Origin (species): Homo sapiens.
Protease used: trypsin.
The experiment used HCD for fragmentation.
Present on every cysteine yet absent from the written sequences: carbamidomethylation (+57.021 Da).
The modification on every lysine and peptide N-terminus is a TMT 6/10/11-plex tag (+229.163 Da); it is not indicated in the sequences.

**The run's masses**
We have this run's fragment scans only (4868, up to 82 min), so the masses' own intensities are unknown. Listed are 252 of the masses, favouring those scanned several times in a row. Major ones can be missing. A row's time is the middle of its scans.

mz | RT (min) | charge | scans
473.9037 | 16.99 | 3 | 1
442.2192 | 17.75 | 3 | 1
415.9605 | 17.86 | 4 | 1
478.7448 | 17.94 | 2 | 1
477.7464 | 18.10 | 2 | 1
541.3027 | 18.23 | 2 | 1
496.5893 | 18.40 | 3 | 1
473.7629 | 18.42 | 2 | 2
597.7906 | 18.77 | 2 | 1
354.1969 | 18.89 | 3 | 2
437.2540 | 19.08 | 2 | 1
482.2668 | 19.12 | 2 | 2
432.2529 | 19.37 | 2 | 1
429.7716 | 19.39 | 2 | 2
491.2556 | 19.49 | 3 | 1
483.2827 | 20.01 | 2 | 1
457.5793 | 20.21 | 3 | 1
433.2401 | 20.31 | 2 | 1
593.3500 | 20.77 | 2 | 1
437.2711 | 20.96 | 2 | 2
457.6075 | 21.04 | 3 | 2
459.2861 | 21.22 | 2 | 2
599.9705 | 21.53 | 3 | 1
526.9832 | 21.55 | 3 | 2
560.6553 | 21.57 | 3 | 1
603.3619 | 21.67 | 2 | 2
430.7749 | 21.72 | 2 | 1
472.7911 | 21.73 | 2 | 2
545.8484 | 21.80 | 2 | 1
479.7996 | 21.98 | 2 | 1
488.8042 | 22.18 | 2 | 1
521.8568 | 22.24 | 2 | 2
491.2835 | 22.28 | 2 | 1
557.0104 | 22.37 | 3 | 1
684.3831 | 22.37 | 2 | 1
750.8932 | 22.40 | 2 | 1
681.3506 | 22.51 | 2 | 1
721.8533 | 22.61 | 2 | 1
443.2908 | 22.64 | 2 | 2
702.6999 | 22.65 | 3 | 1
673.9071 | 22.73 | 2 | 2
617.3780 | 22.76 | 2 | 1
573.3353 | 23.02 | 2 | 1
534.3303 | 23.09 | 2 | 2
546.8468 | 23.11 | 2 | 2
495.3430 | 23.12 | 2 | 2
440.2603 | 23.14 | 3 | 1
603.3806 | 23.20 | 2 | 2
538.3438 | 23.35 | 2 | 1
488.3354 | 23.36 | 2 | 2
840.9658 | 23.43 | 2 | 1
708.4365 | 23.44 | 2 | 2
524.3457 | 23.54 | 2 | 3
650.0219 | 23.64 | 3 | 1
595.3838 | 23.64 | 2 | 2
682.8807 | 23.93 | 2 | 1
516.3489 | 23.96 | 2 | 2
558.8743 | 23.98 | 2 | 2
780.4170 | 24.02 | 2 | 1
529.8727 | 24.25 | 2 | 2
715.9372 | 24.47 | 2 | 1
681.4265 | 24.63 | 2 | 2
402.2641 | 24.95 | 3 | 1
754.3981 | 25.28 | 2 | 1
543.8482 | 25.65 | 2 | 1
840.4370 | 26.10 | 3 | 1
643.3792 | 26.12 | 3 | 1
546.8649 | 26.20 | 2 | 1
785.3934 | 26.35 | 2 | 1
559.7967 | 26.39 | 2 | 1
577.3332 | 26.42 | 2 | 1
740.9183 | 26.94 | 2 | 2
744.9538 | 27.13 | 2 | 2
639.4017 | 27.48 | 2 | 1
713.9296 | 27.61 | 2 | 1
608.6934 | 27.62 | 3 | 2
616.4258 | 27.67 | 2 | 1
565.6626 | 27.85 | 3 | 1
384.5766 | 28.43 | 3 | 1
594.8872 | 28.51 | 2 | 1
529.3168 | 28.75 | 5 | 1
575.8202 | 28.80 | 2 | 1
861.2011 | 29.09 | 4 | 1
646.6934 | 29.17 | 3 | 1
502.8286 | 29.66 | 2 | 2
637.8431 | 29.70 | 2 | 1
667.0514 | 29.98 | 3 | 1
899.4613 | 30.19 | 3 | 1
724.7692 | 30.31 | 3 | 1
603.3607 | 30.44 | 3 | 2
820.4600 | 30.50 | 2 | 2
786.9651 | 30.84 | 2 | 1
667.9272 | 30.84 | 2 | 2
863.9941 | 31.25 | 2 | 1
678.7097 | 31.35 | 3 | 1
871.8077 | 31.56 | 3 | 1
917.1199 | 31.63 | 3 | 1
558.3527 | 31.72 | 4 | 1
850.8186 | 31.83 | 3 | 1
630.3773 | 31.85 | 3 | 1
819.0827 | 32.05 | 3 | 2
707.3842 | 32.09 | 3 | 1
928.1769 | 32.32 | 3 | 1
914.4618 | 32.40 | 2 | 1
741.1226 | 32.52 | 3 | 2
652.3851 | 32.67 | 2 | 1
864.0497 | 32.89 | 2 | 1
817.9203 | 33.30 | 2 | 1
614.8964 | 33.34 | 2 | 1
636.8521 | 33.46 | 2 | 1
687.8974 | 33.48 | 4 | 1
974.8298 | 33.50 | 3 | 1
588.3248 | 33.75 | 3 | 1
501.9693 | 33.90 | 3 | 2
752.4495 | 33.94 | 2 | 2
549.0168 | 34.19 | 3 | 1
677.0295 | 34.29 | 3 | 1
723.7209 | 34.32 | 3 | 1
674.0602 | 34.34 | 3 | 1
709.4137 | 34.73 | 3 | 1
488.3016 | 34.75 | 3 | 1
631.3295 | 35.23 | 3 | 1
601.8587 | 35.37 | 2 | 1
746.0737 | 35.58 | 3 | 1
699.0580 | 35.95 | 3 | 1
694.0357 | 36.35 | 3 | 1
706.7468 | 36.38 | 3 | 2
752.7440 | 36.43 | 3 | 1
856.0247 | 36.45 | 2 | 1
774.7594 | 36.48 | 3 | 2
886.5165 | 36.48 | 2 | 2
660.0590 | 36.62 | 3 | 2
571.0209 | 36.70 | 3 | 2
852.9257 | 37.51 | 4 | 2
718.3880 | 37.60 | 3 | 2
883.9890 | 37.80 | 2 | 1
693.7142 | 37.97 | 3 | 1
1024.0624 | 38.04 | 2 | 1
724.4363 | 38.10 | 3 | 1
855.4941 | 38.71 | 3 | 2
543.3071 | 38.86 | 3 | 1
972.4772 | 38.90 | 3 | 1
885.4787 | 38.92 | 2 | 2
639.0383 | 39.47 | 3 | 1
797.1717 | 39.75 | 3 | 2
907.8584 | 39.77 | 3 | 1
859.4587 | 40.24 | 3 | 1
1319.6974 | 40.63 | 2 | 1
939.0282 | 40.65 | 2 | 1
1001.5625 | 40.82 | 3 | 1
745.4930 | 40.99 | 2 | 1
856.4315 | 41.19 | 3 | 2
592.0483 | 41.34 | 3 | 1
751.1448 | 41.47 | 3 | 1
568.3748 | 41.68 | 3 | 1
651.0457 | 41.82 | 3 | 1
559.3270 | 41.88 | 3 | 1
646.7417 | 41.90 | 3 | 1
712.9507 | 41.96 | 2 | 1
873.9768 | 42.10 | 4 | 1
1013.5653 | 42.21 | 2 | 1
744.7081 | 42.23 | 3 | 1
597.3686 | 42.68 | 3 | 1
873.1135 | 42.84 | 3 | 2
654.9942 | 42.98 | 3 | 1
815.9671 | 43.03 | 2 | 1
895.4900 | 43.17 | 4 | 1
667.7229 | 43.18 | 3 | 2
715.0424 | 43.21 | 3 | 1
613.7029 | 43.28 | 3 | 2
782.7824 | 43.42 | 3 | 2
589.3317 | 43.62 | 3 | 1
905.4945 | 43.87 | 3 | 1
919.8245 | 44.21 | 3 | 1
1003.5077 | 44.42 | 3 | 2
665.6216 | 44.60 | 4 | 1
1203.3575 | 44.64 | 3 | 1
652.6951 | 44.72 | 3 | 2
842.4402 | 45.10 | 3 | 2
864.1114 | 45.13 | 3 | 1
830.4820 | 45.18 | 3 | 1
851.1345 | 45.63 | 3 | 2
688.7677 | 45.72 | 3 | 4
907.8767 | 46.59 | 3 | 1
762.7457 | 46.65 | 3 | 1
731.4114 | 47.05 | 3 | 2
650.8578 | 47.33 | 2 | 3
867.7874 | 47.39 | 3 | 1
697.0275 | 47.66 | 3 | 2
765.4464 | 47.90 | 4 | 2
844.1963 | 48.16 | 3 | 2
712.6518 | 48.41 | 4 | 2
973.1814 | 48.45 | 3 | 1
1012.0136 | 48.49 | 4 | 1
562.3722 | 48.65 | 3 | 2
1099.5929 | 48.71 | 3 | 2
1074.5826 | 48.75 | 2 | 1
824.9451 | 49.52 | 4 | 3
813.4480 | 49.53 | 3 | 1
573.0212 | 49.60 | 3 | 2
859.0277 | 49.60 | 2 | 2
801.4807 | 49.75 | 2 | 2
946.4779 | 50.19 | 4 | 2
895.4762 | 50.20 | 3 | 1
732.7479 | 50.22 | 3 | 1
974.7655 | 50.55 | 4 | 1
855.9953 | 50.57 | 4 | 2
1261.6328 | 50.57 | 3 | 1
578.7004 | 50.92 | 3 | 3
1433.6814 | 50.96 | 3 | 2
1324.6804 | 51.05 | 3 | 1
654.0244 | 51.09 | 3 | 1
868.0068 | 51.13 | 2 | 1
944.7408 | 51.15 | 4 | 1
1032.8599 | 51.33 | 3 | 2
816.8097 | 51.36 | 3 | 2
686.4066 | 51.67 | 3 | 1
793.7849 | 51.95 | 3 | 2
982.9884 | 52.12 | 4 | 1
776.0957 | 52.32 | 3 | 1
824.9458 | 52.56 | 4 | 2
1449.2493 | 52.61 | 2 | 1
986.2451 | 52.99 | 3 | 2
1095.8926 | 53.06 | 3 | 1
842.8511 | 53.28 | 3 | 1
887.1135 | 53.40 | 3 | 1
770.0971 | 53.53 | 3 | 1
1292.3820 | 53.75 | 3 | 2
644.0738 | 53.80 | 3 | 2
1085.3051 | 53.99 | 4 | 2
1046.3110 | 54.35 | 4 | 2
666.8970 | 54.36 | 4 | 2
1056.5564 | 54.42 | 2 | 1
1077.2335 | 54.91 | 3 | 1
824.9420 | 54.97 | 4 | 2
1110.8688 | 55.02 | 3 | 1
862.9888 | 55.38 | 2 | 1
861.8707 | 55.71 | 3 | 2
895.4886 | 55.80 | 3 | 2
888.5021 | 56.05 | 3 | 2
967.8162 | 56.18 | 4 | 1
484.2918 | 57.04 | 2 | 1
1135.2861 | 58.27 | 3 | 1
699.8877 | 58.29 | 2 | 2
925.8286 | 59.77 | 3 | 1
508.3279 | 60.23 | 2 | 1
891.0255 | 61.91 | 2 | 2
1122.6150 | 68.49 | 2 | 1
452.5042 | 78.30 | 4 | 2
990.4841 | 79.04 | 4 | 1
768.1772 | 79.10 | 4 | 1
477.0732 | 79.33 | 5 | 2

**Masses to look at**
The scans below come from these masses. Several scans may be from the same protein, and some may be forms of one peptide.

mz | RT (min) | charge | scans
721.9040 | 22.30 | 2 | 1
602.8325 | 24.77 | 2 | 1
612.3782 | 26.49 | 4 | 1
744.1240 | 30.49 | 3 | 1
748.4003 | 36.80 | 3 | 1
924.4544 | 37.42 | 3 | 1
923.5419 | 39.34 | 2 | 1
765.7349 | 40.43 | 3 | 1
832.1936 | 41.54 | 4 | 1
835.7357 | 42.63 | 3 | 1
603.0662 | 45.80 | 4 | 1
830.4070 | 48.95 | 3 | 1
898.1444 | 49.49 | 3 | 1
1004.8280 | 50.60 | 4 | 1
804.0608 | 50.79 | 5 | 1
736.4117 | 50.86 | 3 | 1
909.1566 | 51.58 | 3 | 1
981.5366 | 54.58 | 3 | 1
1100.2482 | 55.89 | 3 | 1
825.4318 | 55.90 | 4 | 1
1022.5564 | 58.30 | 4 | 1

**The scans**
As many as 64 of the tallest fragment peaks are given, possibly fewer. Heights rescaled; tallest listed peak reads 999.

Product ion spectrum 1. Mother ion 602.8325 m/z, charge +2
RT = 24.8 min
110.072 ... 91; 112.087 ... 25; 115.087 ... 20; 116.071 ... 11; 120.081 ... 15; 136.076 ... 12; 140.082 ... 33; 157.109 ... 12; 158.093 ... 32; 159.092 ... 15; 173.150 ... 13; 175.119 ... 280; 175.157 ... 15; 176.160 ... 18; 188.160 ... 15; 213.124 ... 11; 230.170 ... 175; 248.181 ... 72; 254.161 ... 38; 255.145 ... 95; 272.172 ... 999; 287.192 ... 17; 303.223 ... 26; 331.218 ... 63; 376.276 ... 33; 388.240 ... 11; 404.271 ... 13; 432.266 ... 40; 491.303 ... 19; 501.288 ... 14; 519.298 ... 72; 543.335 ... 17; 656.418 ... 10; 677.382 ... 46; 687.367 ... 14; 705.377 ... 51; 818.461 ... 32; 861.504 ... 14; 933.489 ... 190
Possible sequences:
#1 TTSWLDPR [0.98]
Fragment assignments:
y1+ 175.119
y2+ 272.172
b1+ 331.218
b2+ 432.266
b3+ 519.298
b4+ 705.377
b5+ 818.461
b6+ 933.489
y1-H2O+ 157.109
y1-NH3+ 158.093
y2-H2O+ 254.161
y2-NH3+ 255.145
b3-H2O+ 501.288
b4-H2O+ 687.367
a1+ 303.223
a2+ 404.271
a3+ 491.303
a4+ 677.382
R-NH3 immonium 112.087
W immonium 159.092
intact tag 230.170

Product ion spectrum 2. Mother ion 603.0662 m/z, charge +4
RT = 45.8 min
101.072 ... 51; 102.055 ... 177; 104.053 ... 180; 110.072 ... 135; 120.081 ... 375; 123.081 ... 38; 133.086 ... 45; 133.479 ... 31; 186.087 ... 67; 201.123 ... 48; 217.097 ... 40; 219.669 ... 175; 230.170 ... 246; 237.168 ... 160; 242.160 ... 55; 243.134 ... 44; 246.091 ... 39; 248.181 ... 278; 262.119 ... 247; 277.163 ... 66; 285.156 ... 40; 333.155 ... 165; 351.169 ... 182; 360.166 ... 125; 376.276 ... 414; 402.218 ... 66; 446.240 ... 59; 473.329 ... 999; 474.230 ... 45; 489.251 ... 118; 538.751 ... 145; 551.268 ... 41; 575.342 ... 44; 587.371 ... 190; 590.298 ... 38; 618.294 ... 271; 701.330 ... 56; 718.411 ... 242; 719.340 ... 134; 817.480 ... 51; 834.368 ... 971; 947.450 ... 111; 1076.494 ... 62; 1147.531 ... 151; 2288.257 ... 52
Possible sequences:
#1 GDSETDLEALFNAVMNPK [0.99]
Fragment assignments:
y1+ 376.276
y2+ 473.329
y2++ 237.168
y3+ 587.371
y4+ 718.411
y5+ 817.480
b2+ 402.218
b3+ 489.251
b4+ 618.294
b5+ 719.340
b6+ 834.368
b7+ 947.450
b8+ 1076.494
b9+ 1147.531
b5-H2O+ 701.330
a4+ 590.298
internal-NA 186.087
internal-LE 243.134
internal-MN 246.091
internal-FN 262.119
internal-NAV 285.156
internal-FNA 333.155
internal-ALFN 446.240
E immonium 102.055
M immonium 104.053
F immonium 120.081
intact tag 230.170

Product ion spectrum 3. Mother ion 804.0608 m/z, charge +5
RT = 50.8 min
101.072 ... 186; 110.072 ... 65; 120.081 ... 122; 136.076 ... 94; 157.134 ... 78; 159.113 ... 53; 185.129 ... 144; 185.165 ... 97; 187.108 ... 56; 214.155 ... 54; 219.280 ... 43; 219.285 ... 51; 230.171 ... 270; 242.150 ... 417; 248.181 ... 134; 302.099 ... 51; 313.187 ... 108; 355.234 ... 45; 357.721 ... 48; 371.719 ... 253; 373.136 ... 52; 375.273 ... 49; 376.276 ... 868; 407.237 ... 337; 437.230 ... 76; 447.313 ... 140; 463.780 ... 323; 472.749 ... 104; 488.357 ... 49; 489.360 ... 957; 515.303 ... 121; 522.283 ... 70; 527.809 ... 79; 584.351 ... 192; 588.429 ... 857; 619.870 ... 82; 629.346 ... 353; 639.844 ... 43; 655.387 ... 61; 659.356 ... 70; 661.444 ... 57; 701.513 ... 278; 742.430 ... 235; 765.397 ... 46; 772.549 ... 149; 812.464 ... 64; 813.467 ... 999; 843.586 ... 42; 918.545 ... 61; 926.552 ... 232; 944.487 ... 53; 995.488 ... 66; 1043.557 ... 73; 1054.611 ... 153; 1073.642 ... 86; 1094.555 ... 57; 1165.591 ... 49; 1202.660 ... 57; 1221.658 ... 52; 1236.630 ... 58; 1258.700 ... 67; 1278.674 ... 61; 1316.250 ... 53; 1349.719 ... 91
Possible sequences:
#1 VADNLAIQLAAVTEDKYEILQSVDDAAIVIK [0.90]
Fragment assignments:
y1+ 376.276
y2+ 489.360
y3+ 588.429
y4+ 701.513
y5+ 772.549
y6+ 843.586
y8+ 1073.642
b3+ 515.303
b4+ 629.346
b5+ 742.430
b6+ 813.467
b7+ 926.552
b8+ 1054.611
b19++ 1258.700
internal-LA-CO 157.134
internal-SV-CO 159.113
internal-LA 185.129
internal-SV 187.108
internal-IQ-CO 214.155
internal-IQ 242.150
internal-DDA 302.099
internal-AIQ 313.187
internal-IQL 355.234
internal-DDAA 373.136
internal-EDKY 765.397
Q immonium 101.072
Y immonium 136.076
intact tag 230.171

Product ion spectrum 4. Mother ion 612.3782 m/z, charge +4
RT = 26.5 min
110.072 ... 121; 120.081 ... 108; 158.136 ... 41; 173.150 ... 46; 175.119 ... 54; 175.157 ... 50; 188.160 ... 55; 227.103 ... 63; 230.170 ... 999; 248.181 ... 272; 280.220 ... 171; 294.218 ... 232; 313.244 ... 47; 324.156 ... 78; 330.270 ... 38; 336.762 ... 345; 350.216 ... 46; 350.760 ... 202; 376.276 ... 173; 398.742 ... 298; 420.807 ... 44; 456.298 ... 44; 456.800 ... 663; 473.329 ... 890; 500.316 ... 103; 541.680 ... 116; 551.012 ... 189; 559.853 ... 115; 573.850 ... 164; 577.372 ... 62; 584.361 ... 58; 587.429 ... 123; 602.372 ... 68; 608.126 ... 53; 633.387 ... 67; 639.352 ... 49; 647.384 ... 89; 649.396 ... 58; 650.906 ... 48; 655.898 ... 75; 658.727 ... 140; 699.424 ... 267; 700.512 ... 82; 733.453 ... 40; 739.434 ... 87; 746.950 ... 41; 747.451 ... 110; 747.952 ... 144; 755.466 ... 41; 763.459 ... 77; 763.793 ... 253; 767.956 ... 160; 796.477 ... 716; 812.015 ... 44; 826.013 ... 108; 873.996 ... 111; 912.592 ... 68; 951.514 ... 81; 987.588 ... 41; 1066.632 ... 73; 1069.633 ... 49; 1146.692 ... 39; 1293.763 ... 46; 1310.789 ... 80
Possible sequences:
#1 KLPDSFFKPPEPK [0.99]
Fragment assignments:
y1+ 376.276
y2+ 473.329
y3+ 602.372
y4+ 699.424
y4++ 350.216
y5+ 796.477
y5++ 398.742
y6++ 577.372
y7++ 650.906
y9++ 767.956
y11++ 873.996
b1+ 587.429
b1++ 294.218
b2+ 700.512
b2++ 350.760
b4+ 912.592
b4++ 456.800
b5++ 500.316
b6+ 1146.692
b6++ 573.850
b7+ 1293.763
b7++ 647.384
b8++ 826.013
b8+++ 551.012
b11++ 987.588
b11+++ 658.727
y2-NH3+ 456.298
y3-H2O+ 584.361
parent-NH3++++ 608.126
internal-PE 227.103
internal-PPE 324.156
internal-SFFK 739.434
internal-PDSFFK 951.514
F immonium 120.081
intact tag 230.170

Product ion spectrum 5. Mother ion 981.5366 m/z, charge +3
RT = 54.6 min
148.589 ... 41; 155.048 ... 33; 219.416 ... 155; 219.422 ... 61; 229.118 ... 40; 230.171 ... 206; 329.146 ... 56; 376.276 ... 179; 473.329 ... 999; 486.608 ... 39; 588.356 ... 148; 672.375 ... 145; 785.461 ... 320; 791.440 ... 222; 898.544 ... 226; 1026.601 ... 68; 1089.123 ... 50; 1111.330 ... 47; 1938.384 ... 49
Possible sequences:
#1 ELEALIQNLDNVVEDSMLVDPK [0.90]
Fragment assignments:
y1+ 376.276
y2+ 473.329
y3+ 588.356
b4+ 672.375
b5+ 785.461
b6+ 898.544
b7+ 1026.601
internal-LD 229.118
internal-DNV 329.146
intact tag 230.171

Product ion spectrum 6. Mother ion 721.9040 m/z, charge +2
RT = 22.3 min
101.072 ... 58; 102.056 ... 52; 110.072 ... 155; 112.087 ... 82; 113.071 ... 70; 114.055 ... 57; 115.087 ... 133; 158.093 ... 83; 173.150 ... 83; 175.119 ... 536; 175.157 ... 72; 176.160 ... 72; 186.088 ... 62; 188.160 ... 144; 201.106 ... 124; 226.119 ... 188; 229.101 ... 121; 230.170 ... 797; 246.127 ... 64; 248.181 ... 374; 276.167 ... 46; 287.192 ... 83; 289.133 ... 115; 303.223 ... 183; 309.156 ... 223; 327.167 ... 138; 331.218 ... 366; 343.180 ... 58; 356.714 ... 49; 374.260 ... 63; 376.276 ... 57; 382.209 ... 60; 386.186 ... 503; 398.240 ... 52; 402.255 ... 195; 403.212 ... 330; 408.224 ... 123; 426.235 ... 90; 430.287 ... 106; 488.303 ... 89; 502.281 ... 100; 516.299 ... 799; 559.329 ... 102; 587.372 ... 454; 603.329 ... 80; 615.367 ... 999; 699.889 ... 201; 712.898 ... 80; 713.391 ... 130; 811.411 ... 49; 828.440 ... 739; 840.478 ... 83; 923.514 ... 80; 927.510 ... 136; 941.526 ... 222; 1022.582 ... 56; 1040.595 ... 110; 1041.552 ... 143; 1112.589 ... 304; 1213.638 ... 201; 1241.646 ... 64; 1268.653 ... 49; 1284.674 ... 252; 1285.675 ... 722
Possible sequences:
#1 TANVPQTVPMR [0.99]
Fragment assignments:
y1+ 175.119
y3+ 403.212
y4+ 502.281
y5+ 603.329
y7+ 828.440
y8+ 927.510
y9+ 1041.552
y10+ 1112.589
b1+ 331.218
b2+ 402.255
b3+ 516.299
b4+ 615.367
b6+ 840.478
b7+ 941.526
b8+ 1040.595
y1-NH3+ 158.093
y2-NH3+ 289.133
y3-NH3+ 386.186
y7-NH3+ 811.411
b7-H2O+ 923.514
b8-H2O+ 1022.582
a1+ 303.223
a2+ 374.260
a3+ 488.303
a4+ 587.372
parent-H2O++ 712.898
parent-NH3++ 713.391
internal-AN 186.088
internal-PM-CO 201.106
internal-PQ 226.119
internal-PM 229.101
internal-PQT-H2O 309.156
internal-PQT 327.167
internal-ANVP 382.209
internal-VPQT 426.235
Q immonium 101.072
R-NH3 immonium 112.087
intact tag 230.170

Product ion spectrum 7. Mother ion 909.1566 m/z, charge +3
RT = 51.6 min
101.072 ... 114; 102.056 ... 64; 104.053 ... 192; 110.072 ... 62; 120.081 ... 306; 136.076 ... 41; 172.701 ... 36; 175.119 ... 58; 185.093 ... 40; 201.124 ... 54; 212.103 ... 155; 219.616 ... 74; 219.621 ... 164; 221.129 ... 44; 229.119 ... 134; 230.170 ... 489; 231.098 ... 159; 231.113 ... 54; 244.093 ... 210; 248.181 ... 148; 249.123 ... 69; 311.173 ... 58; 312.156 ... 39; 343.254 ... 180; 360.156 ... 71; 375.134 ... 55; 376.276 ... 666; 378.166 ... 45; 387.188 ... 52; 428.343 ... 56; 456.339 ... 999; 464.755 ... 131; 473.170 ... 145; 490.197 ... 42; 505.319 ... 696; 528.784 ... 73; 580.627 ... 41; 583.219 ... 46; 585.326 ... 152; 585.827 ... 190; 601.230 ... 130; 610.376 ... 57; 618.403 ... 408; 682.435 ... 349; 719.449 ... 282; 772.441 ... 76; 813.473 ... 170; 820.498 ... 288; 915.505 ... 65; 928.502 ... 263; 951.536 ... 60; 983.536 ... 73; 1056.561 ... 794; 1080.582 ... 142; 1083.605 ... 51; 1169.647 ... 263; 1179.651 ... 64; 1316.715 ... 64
Possible sequences:
#1 LIPEMDQIFTEVEMTTLEK [0.99]
Fragment assignments:
y1+ 376.276
y2+ 505.319
y3+ 618.403
y4+ 719.449
y5+ 820.498
y6+ 951.536
y7+ 1080.582
y8+ 1179.651
b1+ 343.254
b2+ 456.339
b4+ 682.435
b5+ 813.473
b6+ 928.502
b7+ 1056.561
b8+ 1169.647
b9+ 1316.715
a2+ 428.343
internal-EV-CO 201.124
internal-FT-CO 221.129
internal-EV 229.119
internal-TE 231.098
internal-FT-H2O 231.113
internal-DQ 244.093
internal-FT 249.123
internal-VEM 360.156
internal-MDQ 375.134
internal-FTE 378.166
internal-PEMD 473.170
internal-PEMDQ 601.230
Q immonium 101.072
E immonium 102.056
M immonium 104.053
F immonium 120.081
intact tag 230.170

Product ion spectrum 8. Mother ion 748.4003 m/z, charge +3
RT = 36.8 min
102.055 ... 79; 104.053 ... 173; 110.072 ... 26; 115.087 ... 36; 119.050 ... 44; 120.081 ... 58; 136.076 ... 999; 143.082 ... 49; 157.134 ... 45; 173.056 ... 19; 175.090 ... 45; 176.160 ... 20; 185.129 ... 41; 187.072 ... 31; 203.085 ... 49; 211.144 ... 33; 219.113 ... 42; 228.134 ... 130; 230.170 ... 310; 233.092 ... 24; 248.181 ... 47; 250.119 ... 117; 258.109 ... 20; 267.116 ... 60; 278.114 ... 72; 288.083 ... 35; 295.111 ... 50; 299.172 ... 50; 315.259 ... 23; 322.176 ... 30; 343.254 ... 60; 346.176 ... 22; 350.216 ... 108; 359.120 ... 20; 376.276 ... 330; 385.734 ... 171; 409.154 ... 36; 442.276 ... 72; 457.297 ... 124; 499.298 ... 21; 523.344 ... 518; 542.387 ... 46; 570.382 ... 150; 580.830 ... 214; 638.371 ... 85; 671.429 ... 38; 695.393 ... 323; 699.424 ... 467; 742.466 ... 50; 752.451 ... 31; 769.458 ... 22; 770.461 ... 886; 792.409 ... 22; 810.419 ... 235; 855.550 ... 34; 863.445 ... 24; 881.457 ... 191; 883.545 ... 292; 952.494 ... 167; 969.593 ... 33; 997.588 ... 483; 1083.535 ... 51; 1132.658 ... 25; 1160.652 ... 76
Possible sequences:
#1 LNLEAINYMAADGDFK [0.99]
Fragment assignments:
y1+ 376.276
y2+ 523.344
y3+ 638.371
y4+ 695.393
y5+ 810.419
y6+ 881.457
y7+ 952.494
y8+ 1083.535
b1+ 343.254
b2+ 457.297
b3+ 570.382
b4+ 699.424
b5+ 770.461
b6+ 883.545
b7+ 997.588
b8+ 1160.652
y5-H2O+ 792.409
y6-H2O+ 863.445
b5-H2O+ 752.451
a1+ 315.259
a3+ 542.387
a4+ 671.429
a5+ 742.466
a6+ 855.550
a7+ 969.593
a8+ 1132.658
internal-AA-CO 115.087
internal-AA 143.082
internal-AI-CO 157.134
internal-DG 173.056
internal-MA-CO 175.090
internal-AI 185.129
internal-AD 187.072
internal-MA 203.085
internal-NL 228.134
internal-NY-CO 250.119
internal-AAD 258.109
internal-YM-CO 267.116
internal-NY 278.114
internal-DGD 288.083
internal-YM 295.111
internal-AIN 299.172
internal-ADGD 359.120
internal-NYM 409.154
E immonium 102.055
M immonium 104.053
F immonium 120.081
Y immonium 136.076
intact tag 230.170

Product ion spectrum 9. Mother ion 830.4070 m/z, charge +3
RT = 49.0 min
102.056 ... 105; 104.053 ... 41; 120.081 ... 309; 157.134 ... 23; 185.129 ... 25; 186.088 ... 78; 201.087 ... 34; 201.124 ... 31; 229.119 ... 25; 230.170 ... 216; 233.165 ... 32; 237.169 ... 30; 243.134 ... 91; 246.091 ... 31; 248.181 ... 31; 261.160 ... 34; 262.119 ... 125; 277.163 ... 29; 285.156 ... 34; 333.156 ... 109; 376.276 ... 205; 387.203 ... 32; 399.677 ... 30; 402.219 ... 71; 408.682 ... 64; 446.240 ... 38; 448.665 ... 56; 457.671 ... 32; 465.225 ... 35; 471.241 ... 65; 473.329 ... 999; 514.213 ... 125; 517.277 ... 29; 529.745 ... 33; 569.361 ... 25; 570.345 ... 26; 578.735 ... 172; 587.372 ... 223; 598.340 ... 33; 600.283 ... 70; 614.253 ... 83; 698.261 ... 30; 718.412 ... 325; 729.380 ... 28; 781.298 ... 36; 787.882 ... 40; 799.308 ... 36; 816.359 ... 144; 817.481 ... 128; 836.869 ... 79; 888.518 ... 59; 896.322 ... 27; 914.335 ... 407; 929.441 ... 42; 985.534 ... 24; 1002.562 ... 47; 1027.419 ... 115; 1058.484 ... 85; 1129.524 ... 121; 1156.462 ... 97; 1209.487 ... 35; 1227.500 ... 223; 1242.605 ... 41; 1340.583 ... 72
Against scan 2, the neutral mass is about 79.96 Da heavier. Shared peaks include that scan's b2+, y1+, y2+, y2++, y3+, y4+ and y5+. Shifted by that mass: scan 2's b4+ to 698.261, b5+ to 799.308, b6+ to 914.335, b7+ to 1027.419, b8+ to 1156.462.
Possible sequences:
#1 GDS(ph)ETDLEALFNAVMNPK [0.99]
Fragment assignments:
y1+ 376.276
y2+ 473.329
y2++ 237.169
y3+ 587.372
y4+ 718.412
y5+ 817.481
y6+ 888.518
y7+ 1002.562
b2+ 402.219
b4+ 698.261
b5+ 799.308
b6+ 914.335
b7+ 1027.419
b8+ 1156.462
b9+ 1227.500
b10+ 1340.583
y3-H2O+ 569.361
y3-NH3+ 570.345
y7-NH3+ 985.534
b3-H3PO4+ 471.241
b4-H3PO4+ 600.283
b5-H2O+ 781.298
b6-H3PO4+ 816.359
b6-H2O+ 896.322
b7-H3PO4+ 929.441
b8-H3PO4+ 1058.484
b9-H3PO4+ 1129.524
b9-H2O+ 1209.487
b10-H3PO4+ 1242.605
internal-AL-CO 157.134
internal-AL 185.129
internal-NA 186.088
internal-EA 201.087
internal-DL-CO 201.124
internal-DL 229.119
internal-LF-CO 233.165
internal-LE 243.134
internal-MN 246.091
internal-LF 261.160
internal-FN 262.119
internal-NAV 285.156
internal-FNA 333.156
internal-ALFN 446.240
E immonium 102.056
M immonium 104.053
F immonium 120.081
intact tag 230.170

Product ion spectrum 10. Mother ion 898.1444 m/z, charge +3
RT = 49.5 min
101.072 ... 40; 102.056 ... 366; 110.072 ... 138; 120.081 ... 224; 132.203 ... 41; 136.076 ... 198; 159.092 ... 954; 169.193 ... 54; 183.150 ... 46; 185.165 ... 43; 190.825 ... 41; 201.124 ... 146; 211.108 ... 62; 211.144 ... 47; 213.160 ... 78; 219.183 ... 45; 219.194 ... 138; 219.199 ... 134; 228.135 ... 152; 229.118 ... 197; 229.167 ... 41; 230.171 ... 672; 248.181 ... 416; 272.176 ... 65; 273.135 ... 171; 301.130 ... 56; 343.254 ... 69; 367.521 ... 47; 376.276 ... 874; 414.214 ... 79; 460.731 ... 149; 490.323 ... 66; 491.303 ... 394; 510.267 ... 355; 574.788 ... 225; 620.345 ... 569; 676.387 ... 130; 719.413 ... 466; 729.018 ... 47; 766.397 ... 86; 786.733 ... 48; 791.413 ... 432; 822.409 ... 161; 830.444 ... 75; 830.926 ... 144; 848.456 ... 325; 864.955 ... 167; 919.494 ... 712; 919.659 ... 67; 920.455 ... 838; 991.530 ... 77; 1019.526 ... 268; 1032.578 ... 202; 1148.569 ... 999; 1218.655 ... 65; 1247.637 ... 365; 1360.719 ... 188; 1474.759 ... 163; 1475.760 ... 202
Possible sequences:
#1 LFGEDEVEVLNWLAEVEDK [0.99]
Fragment assignments:
y1+ 376.276
y2+ 491.303
y3+ 620.345
y4+ 719.413
y5+ 848.456
y6+ 919.494
y7+ 1032.578
y8+ 1218.655
b1+ 343.254
b2+ 490.323
b4+ 676.387
b5+ 791.413
b6+ 920.455
b7+ 1019.526
b8+ 1148.569
b9+ 1247.637
b10+ 1360.719
b11+ 1474.759
y5-H2O+ 830.444
a7+ 991.530
internal-VL-CO 185.165
internal-EV-CO 201.124
internal-EV-H2O 211.108
internal-VL 213.160
internal-LN 228.135
internal-EV 229.118
internal-NW-CO 273.135
internal-NW 301.130
internal-LNW 414.214
E immonium 102.056
F immonium 120.081
W immonium 159.092
intact tag 230.171
b11+ isotope 1475.760

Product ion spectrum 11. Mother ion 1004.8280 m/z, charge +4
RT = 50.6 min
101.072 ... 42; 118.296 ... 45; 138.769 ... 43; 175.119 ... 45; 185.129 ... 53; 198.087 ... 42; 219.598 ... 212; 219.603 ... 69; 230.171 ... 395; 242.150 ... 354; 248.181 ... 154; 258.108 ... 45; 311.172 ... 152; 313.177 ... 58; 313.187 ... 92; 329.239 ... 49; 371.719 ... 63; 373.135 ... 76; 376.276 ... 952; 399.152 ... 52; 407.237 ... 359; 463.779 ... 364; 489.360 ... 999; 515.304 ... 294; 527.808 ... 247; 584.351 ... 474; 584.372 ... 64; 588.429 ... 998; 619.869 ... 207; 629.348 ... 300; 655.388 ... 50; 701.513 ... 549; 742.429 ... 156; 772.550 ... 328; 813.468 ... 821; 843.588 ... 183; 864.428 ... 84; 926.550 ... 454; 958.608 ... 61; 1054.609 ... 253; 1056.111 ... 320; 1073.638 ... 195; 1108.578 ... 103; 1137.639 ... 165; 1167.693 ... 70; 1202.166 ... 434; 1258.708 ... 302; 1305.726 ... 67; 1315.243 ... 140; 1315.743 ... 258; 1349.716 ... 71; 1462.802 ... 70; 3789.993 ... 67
The same neutral mass as scan 3, at another charge and at about the same time. Shared peaks include scan 3's b19++, y1+, y2+, y3+, y4+, y5+, y6+ and y8+.
Possible sequences:
#1 VADNLAIQLAAVTEDKYEILQSVDDAAIVIK [0.99]
Fragment assignments:
y1+ 376.276
y2+ 489.360
y3+ 588.429
y4+ 701.513
y5+ 772.550
y6+ 843.588
y7+ 958.608
y8+ 1073.638
b1+ 329.239
b3+ 515.304
b4+ 629.348
b5+ 742.429
b6+ 813.468
b7+ 926.550
b8+ 1054.609
b9+ 1167.693
b16++ 1056.111
b17++ 1137.639
b18++ 1202.166
b19++ 1258.708
b20++ 1315.243
internal-LA 185.129
internal-IQ 242.150
internal-DAA 258.108
internal-AIQ 313.187
internal-DDAA 373.135
Q immonium 101.072
intact tag 230.171
b20++ isotope 1315.743

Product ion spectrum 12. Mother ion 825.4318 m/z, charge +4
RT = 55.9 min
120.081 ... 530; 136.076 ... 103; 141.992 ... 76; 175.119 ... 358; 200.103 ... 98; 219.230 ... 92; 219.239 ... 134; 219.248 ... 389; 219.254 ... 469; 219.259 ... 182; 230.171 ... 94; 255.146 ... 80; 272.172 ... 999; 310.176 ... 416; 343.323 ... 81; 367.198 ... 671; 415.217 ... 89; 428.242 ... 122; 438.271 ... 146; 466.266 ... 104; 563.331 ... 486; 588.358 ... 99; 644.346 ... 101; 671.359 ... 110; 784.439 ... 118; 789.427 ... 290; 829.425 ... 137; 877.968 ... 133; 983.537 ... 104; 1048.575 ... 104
Possible sequences:
#1 ASEPGLAQLLVDQIYENAMIAAGLVDDPR [0.60]
#2 PASEGNPSDDPEPLPAHRQALGERLYPR [0.05]
Another sequence also explains some of the peaks.
Fragment assignments (first sequence):
y1+ 175.119
y2+ 272.172
b5+ 671.359
b6+ 784.439
b8+ 983.537
y2-NH3+ 255.146
internal-AAG 200.103
Y immonium 136.076
intact tag 230.171

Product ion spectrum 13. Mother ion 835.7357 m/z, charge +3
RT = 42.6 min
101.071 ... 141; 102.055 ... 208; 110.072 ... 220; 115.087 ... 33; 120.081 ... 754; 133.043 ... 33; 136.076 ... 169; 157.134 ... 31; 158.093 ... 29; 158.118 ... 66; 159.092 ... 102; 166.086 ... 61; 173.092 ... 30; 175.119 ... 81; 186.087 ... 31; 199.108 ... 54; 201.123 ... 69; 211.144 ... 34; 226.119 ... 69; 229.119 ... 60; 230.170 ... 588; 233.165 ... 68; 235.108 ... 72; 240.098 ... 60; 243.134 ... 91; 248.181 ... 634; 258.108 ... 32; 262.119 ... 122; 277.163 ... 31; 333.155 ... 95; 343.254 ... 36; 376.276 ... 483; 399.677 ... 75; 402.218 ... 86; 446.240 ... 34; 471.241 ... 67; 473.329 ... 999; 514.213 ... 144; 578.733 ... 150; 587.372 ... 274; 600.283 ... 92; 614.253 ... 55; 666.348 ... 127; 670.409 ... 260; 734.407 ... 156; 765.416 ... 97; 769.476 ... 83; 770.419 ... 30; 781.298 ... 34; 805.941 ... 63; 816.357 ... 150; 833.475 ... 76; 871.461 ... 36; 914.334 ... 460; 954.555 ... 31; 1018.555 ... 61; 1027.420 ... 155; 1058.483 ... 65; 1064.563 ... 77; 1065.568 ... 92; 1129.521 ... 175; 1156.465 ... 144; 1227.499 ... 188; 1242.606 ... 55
Relative to scan 9, this peptide measures about 15.99 Da heavier. Shared peaks include that scan's b2+, b6+, b7+, b8+, b9+, y1+, y2+ and y3+. Moved by the same mass: that scan's y4+ to 734.407, y5+ to 833.475, y7+ to 1018.555.
Possible sequences:
#1 GDS(ph)ETDLEALFNAVM(ox)NPK [0.95]
Fragment assignments:
y1+ 376.276
y2+ 473.329
y3+ 587.372
y4+ 734.407
y5+ 833.475
y7+ 1018.555
b2+ 402.218
b6+ 914.334
b7+ 1027.420
b8+ 1156.465
b9+ 1227.499
y4-CH4SO+ 670.409
y5-CH4SO+ 769.476
y7-CH4SO+ 954.555
b3-H3PO4+ 471.241
b4-H3PO4+ 600.283
b5-H2O+ 781.298
b6-H3PO4+ 816.357
b8-H3PO4+ 1058.483
b9-H3PO4+ 1129.521
b10-H3PO4+ 1242.606
internal-NA-CO 158.093
internal-NA 186.087
internal-DL-CO 201.123
internal-DL 229.119
internal-LE 243.134
internal-FN 262.119
internal-FNA 333.155
internal-ALFN 446.240
E immonium 102.055
F immonium 120.081
intact tag 230.170

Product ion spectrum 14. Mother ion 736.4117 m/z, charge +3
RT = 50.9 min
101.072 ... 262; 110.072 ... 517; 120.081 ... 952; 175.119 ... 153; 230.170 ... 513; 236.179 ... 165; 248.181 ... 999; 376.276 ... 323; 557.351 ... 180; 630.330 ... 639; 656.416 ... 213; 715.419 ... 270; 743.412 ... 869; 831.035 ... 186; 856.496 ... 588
Possible sequences: no reliable match

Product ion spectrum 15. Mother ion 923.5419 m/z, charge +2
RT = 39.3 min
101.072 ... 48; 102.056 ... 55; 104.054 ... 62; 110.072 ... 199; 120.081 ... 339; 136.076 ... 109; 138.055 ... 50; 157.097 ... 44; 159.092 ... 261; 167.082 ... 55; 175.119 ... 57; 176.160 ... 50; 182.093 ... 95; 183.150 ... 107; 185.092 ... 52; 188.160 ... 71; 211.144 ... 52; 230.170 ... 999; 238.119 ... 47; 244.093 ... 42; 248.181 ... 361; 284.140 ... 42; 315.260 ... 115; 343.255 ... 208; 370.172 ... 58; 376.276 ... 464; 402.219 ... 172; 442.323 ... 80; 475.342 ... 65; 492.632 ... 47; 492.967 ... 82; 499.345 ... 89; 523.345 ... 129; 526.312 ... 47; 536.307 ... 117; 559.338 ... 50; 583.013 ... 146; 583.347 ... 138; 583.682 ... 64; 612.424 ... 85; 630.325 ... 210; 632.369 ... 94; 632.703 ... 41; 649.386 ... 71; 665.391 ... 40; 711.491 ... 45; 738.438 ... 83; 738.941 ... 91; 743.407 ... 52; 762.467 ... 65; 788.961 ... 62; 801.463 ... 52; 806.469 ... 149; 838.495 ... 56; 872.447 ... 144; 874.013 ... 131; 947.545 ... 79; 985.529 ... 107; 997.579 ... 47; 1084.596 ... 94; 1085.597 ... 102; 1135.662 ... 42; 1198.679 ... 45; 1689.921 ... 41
Possible sequences:
#1 GDLDLELVLLCK [0.99]
Fragment assignments:
y1+ 376.276
y2+ 536.307
y3+ 649.386
y4+ 762.467
b2+ 402.219
b4+ 630.325
b5+ 743.407
b6+ 872.447
b7+ 985.529
b8+ 1084.596
y3-NH3+ 632.369
E immonium 102.056
intact tag 230.170
b8+ isotope 1085.597

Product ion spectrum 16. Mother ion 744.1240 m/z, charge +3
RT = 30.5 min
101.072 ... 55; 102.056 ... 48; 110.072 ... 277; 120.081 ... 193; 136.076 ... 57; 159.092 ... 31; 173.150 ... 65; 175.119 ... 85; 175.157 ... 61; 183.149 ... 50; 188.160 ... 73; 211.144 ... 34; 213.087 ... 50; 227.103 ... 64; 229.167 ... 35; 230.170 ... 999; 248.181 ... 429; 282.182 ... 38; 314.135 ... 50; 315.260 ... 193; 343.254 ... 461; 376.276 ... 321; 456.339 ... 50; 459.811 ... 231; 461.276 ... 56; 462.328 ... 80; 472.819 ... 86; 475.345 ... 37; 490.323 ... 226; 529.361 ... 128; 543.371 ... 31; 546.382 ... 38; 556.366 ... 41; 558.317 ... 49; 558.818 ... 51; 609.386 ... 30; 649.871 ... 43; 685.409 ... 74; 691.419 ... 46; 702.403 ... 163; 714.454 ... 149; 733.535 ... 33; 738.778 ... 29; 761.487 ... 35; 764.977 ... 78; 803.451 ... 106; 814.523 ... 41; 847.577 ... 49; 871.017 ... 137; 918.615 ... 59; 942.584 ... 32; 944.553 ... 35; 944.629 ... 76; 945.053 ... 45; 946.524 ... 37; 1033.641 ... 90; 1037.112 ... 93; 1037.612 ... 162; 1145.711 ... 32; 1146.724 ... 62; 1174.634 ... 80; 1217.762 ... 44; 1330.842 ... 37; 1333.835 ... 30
Possible sequences:
#1 LFPDTPLALDANKK [0.99]
Fragment assignments:
y1+ 376.276
y2+ 733.535
y3+ 847.577
y4+ 918.615
y4++ 459.811
y5+ 1033.641
y6+ 1146.724
y7+ 1217.762
y7++ 609.386
y8+ 1330.842
y9++ 714.454
y10++ 764.977
y12++ 871.017
y13++ 944.553
b1+ 343.254
b2+ 490.323
b4+ 702.403
b5+ 803.451
a1+ 315.260
a2+ 462.328
internal-PL-CO 183.149
internal-PL 211.144
internal-PD 213.087
internal-PLA 282.182
internal-PDT 314.135
F immonium 120.081
intact tag 230.170
y13++ isotope 945.053

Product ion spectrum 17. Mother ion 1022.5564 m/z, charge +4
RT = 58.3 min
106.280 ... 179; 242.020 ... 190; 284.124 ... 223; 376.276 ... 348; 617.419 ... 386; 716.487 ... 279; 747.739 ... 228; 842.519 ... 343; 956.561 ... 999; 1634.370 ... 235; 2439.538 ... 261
Possible sequences:
#1 LVEGTINPGETCLIIEDVVTSGSSVLETVEVLQK [0.60]
Fragment assignments:
y1+ 376.276
y3+ 617.419
y4+ 716.487
b6+ 842.519
b7+ 956.561
internal-PGE 284.124

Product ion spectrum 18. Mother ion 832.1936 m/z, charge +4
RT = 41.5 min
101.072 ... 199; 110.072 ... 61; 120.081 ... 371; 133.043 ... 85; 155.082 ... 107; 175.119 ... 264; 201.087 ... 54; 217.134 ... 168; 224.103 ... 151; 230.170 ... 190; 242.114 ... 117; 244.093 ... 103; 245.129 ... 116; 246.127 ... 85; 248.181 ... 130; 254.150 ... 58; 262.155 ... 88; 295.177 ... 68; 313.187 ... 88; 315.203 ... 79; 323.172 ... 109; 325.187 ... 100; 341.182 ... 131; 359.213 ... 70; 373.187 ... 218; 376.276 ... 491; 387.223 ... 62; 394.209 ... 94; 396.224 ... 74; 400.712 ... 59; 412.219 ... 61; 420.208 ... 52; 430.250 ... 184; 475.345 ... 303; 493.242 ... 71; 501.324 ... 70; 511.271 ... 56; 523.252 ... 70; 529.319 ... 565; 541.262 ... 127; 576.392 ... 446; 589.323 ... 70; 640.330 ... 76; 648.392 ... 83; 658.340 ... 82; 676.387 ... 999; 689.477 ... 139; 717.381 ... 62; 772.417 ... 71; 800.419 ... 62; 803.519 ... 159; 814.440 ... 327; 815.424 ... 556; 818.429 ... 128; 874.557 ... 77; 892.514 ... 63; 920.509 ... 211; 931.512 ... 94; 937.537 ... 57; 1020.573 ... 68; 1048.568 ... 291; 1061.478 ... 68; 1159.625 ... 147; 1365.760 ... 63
Possible sequences:
#1 EAVFPFQPGSVAEVCITFDQANLTVK [0.99]
Fragment assignments:
y1+ 376.276
y2+ 475.345
y3+ 576.392
y4+ 689.477
y5+ 803.519
y6+ 874.557
y10+ 1365.760
b1+ 359.213
b2+ 430.250
b3+ 529.319
b4+ 676.387
b6+ 920.509
b7+ 1048.568
a3+ 501.324
a4+ 648.392
a6+ 892.514
a7+ 1020.573
internal-PG 155.082
internal-AE 201.087
internal-FP-CO 217.134
internal-PGS-H2O 224.103
internal-PGS 242.114
internal-DQ 244.093
internal-FP 245.129
internal-PGSV 341.182
internal-PFQ 373.187
internal-PGSVA 412.219
internal-PGSVAE 541.262
Q immonium 101.072
F immonium 120.081
C(cam) immonium 133.043
intact tag 230.170

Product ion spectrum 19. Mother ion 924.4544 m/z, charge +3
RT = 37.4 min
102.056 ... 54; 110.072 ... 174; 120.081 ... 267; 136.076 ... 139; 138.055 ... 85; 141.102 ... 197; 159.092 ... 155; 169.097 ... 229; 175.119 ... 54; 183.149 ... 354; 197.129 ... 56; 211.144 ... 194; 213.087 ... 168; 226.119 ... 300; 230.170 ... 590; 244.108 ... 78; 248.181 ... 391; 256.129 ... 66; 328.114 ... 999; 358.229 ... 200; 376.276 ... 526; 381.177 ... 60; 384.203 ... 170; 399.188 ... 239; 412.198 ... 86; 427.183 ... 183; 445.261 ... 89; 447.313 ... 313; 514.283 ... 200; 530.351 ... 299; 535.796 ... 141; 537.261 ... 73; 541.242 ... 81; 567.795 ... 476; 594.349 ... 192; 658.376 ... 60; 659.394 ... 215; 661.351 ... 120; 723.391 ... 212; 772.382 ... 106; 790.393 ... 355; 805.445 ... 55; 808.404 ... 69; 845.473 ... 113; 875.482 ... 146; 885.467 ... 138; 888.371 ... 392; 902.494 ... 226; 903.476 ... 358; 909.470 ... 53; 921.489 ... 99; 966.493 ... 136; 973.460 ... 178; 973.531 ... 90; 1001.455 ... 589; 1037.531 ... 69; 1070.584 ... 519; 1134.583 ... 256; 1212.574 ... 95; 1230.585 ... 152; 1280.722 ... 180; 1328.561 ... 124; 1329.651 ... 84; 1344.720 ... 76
Possible sequences:
#1 QSS(ph)FEIPDDVPLPAGWEM(ox)AK [0.95]
Fragment assignments:
y1+ 376.276
y2+ 447.313
y3+ 594.349
y4+ 723.391
y5+ 909.470
y6+ 966.493
y7+ 1037.531
y8+ 1134.583
y8++ 567.795
y10+ 1344.720
b1+ 358.229
b2+ 445.261
b5+ 888.371
b6+ 1001.455
b9+ 1328.561
y3-CH4SO+ 530.351
y4-CH4SO+ 659.394
y5-CH4SO+ 845.473
y6-CH4SO+ 902.494
y7-CH4SO+ 973.531
y8-CH4SO+ 1070.584
y8-CH4SO++ 535.796
y10-CH4SO+ 1280.722
b3-H3PO4+ 514.283
b4-H3PO4+ 661.351
b5-H3PO4+ 790.393
b6-H3PO4+ 903.476
b9-H3PO4+ 1230.585
b10-H3PO4+ 1329.651
a6+ 973.460
internal-PA-CO 141.102
internal-PA 169.097
internal-IP-CO 183.149
internal-VP 197.129
internal-IP 211.144
internal-PD 213.087
internal-PAG 226.119
internal-GW 244.108
internal-PDD 328.114
internal-PAGW 412.198
internal-PDDV 427.183
internal-PAGWE 541.242
E immonium 102.056
F immonium 120.081
W immonium 159.092
intact tag 230.170

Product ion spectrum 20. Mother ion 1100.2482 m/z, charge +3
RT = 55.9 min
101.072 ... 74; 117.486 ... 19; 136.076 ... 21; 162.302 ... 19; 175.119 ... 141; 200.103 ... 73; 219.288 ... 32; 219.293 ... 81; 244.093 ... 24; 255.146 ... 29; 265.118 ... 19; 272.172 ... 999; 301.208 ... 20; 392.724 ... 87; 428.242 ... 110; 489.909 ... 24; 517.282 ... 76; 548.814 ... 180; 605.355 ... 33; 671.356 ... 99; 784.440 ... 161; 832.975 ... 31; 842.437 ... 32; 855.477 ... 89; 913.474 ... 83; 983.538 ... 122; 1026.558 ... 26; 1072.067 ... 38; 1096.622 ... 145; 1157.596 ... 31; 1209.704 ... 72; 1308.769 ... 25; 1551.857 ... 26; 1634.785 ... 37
Possible sequences:
#1 ASEPGLAQLLVDQIYENAMIAAGLVDDPR [0.99]
Fragment assignments:
y1+ 175.119
y2+ 272.172
y8+ 842.437
y9+ 913.474
y10+ 1026.558
y11+ 1157.596
y15+ 1634.785
b1+ 301.208
b3+ 517.282
b5+ 671.356
b6+ 784.440
b7+ 855.477
b8+ 983.538
b9+ 1096.622
b10+ 1209.704
b11+ 1308.769
b13+ 1551.857
y2-NH3+ 255.146
internal-AQ 200.103
internal-DQ 244.093
Q immonium 101.072
Y immonium 136.076

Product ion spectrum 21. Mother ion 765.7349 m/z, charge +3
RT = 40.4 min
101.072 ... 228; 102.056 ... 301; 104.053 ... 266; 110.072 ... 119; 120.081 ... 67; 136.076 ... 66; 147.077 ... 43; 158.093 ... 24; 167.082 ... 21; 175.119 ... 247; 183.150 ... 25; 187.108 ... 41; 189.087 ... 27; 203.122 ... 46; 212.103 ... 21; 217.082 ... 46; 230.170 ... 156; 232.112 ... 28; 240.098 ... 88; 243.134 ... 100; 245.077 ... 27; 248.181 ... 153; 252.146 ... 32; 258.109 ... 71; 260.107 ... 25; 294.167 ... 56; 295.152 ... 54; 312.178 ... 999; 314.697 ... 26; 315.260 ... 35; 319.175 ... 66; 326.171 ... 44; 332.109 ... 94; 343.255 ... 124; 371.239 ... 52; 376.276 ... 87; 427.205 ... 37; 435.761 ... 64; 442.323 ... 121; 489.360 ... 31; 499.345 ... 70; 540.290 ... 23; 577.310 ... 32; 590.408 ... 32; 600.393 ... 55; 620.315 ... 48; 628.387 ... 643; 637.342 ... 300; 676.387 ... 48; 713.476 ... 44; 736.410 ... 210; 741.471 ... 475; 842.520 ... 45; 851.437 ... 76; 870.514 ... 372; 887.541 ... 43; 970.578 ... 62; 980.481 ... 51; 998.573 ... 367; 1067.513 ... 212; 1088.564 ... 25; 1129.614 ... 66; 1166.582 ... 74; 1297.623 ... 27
Possible sequences:
#1 IVGELEQMVSEDVPLDHR [0.99]
Fragment assignments:
y1+ 175.119
y2+ 312.178
y3+ 427.205
y4+ 540.290
y5+ 637.342
y5++ 319.175
y6+ 736.410
y7+ 851.437
y8+ 980.481
y9+ 1067.513
y10+ 1166.582
y11+ 1297.623
b1+ 343.255
b2+ 442.323
b3+ 499.345
b4+ 628.387
b5+ 741.471
b6+ 870.514
b7+ 998.573
b8+ 1129.614
y1-NH3+ 158.093
y2-H2O+ 294.167
y2-NH3+ 295.152
y5-NH3+ 620.315
a1+ 315.260
a4+ 600.393
a5+ 713.476
a6+ 842.520
a7+ 970.578
internal-VS 187.108
internal-SE-CO 189.087
internal-SE 217.082
internal-QM-CO 232.112
internal-EQ-H2O 240.098
internal-EL 243.134
internal-ED 245.077
internal-EQ 258.109
internal-QM 260.107
internal-PLD 326.171
internal-SED 332.109
Q immonium 101.072
E immonium 102.056
M immonium 104.053
H immonium 110.072
intact tag 230.170

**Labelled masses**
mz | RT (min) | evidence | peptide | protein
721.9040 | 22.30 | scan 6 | TANVPQTVPMR | YAP1
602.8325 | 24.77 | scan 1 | TTSWLDPR | YAP1 (or a close relative)
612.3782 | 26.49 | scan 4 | KLPDSFFKPPEPK | YAP1
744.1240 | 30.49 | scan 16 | LFPDTPLALDANKK | ILF3
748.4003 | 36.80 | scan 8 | LNLEAINYMAADGDFK | LGALS1
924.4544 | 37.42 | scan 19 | QSS(ph)FEIPDDVPLPAGWEM(ox)AK | YAP1
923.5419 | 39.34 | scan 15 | GDLDLELVLLCK | ILF3
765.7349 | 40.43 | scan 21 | IVGELEQMVSEDVPLDHR | HDLBP
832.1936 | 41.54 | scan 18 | EAVFPFQPGSVAEVCITFDQANLTVK | LGALS1
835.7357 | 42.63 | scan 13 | GDS(ph)ETDLEALFNAVM(ox)NPK | YAP1
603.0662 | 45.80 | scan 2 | GDSETDLEALFNAVMNPK | YAP1
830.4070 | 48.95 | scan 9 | GDS(ph)ETDLEALFNAVMNPK | YAP1
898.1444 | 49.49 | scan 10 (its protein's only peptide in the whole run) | LFGEDEVEVLNWLAEVEDK | MACF1 (or a close relative) (rests on one peptide)
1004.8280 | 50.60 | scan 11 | VADNLAIQLAAVTEDKYEILQSVDDAAIVIK | ILF3
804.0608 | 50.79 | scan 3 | VADNLAIQLAAVTEDKYEILQSVDDAAIVIK | ILF3
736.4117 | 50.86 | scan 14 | unassigned | -
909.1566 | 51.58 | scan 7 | LIPEMDQIFTEVEMTTLEK | HYOU1
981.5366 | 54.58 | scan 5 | ELEALIQNLDNVVEDSMLVDPK | HDLBP
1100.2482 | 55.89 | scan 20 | ASEPGLAQLLVDQIYENAMIAAGLVDDPR | TRAP1
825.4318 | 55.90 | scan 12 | ASEPGLAQLLVDQIYENAMIAAGLVDDPR (uncertain) | TRAP1, if the peptide is right
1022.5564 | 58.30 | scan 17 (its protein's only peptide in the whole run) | LVEGTINPGETCLIIEDVVTSGSSVLETVEVLQK (uncertain) | UMPS, if the peptide is right (rests on one peptide)

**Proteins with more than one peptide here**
- Scans 1, 2, 4, 6, 9, 13 and 19: 5 peptides of Transcriptional coactivator YAP1 (YAP1, P46937). These scans cover residues 59-87, 90-102, 162-181 and 255-262 of its 504 residues. 1 of the peptides could also come from a close relative.
- Scans 3, 11, 15 and 16: 3 peptides of Interleukin enhancer-binding factor 3 (ILF3, Q12906). These scans cover residues 106-117, 128-158 and 588-601 of its 894 residues.
- Scans 5 and 21: 2 peptides of Vigilin (HDLBP, Q00341). These scans cover residues 789-810 and 1120-1137 of its 1268 residues.
- Scans 8 and 18: 2 peptides of Galectin-1 (LGALS1, P09382). These scans cover residues 75-100 and 113-128 of its 135 residues.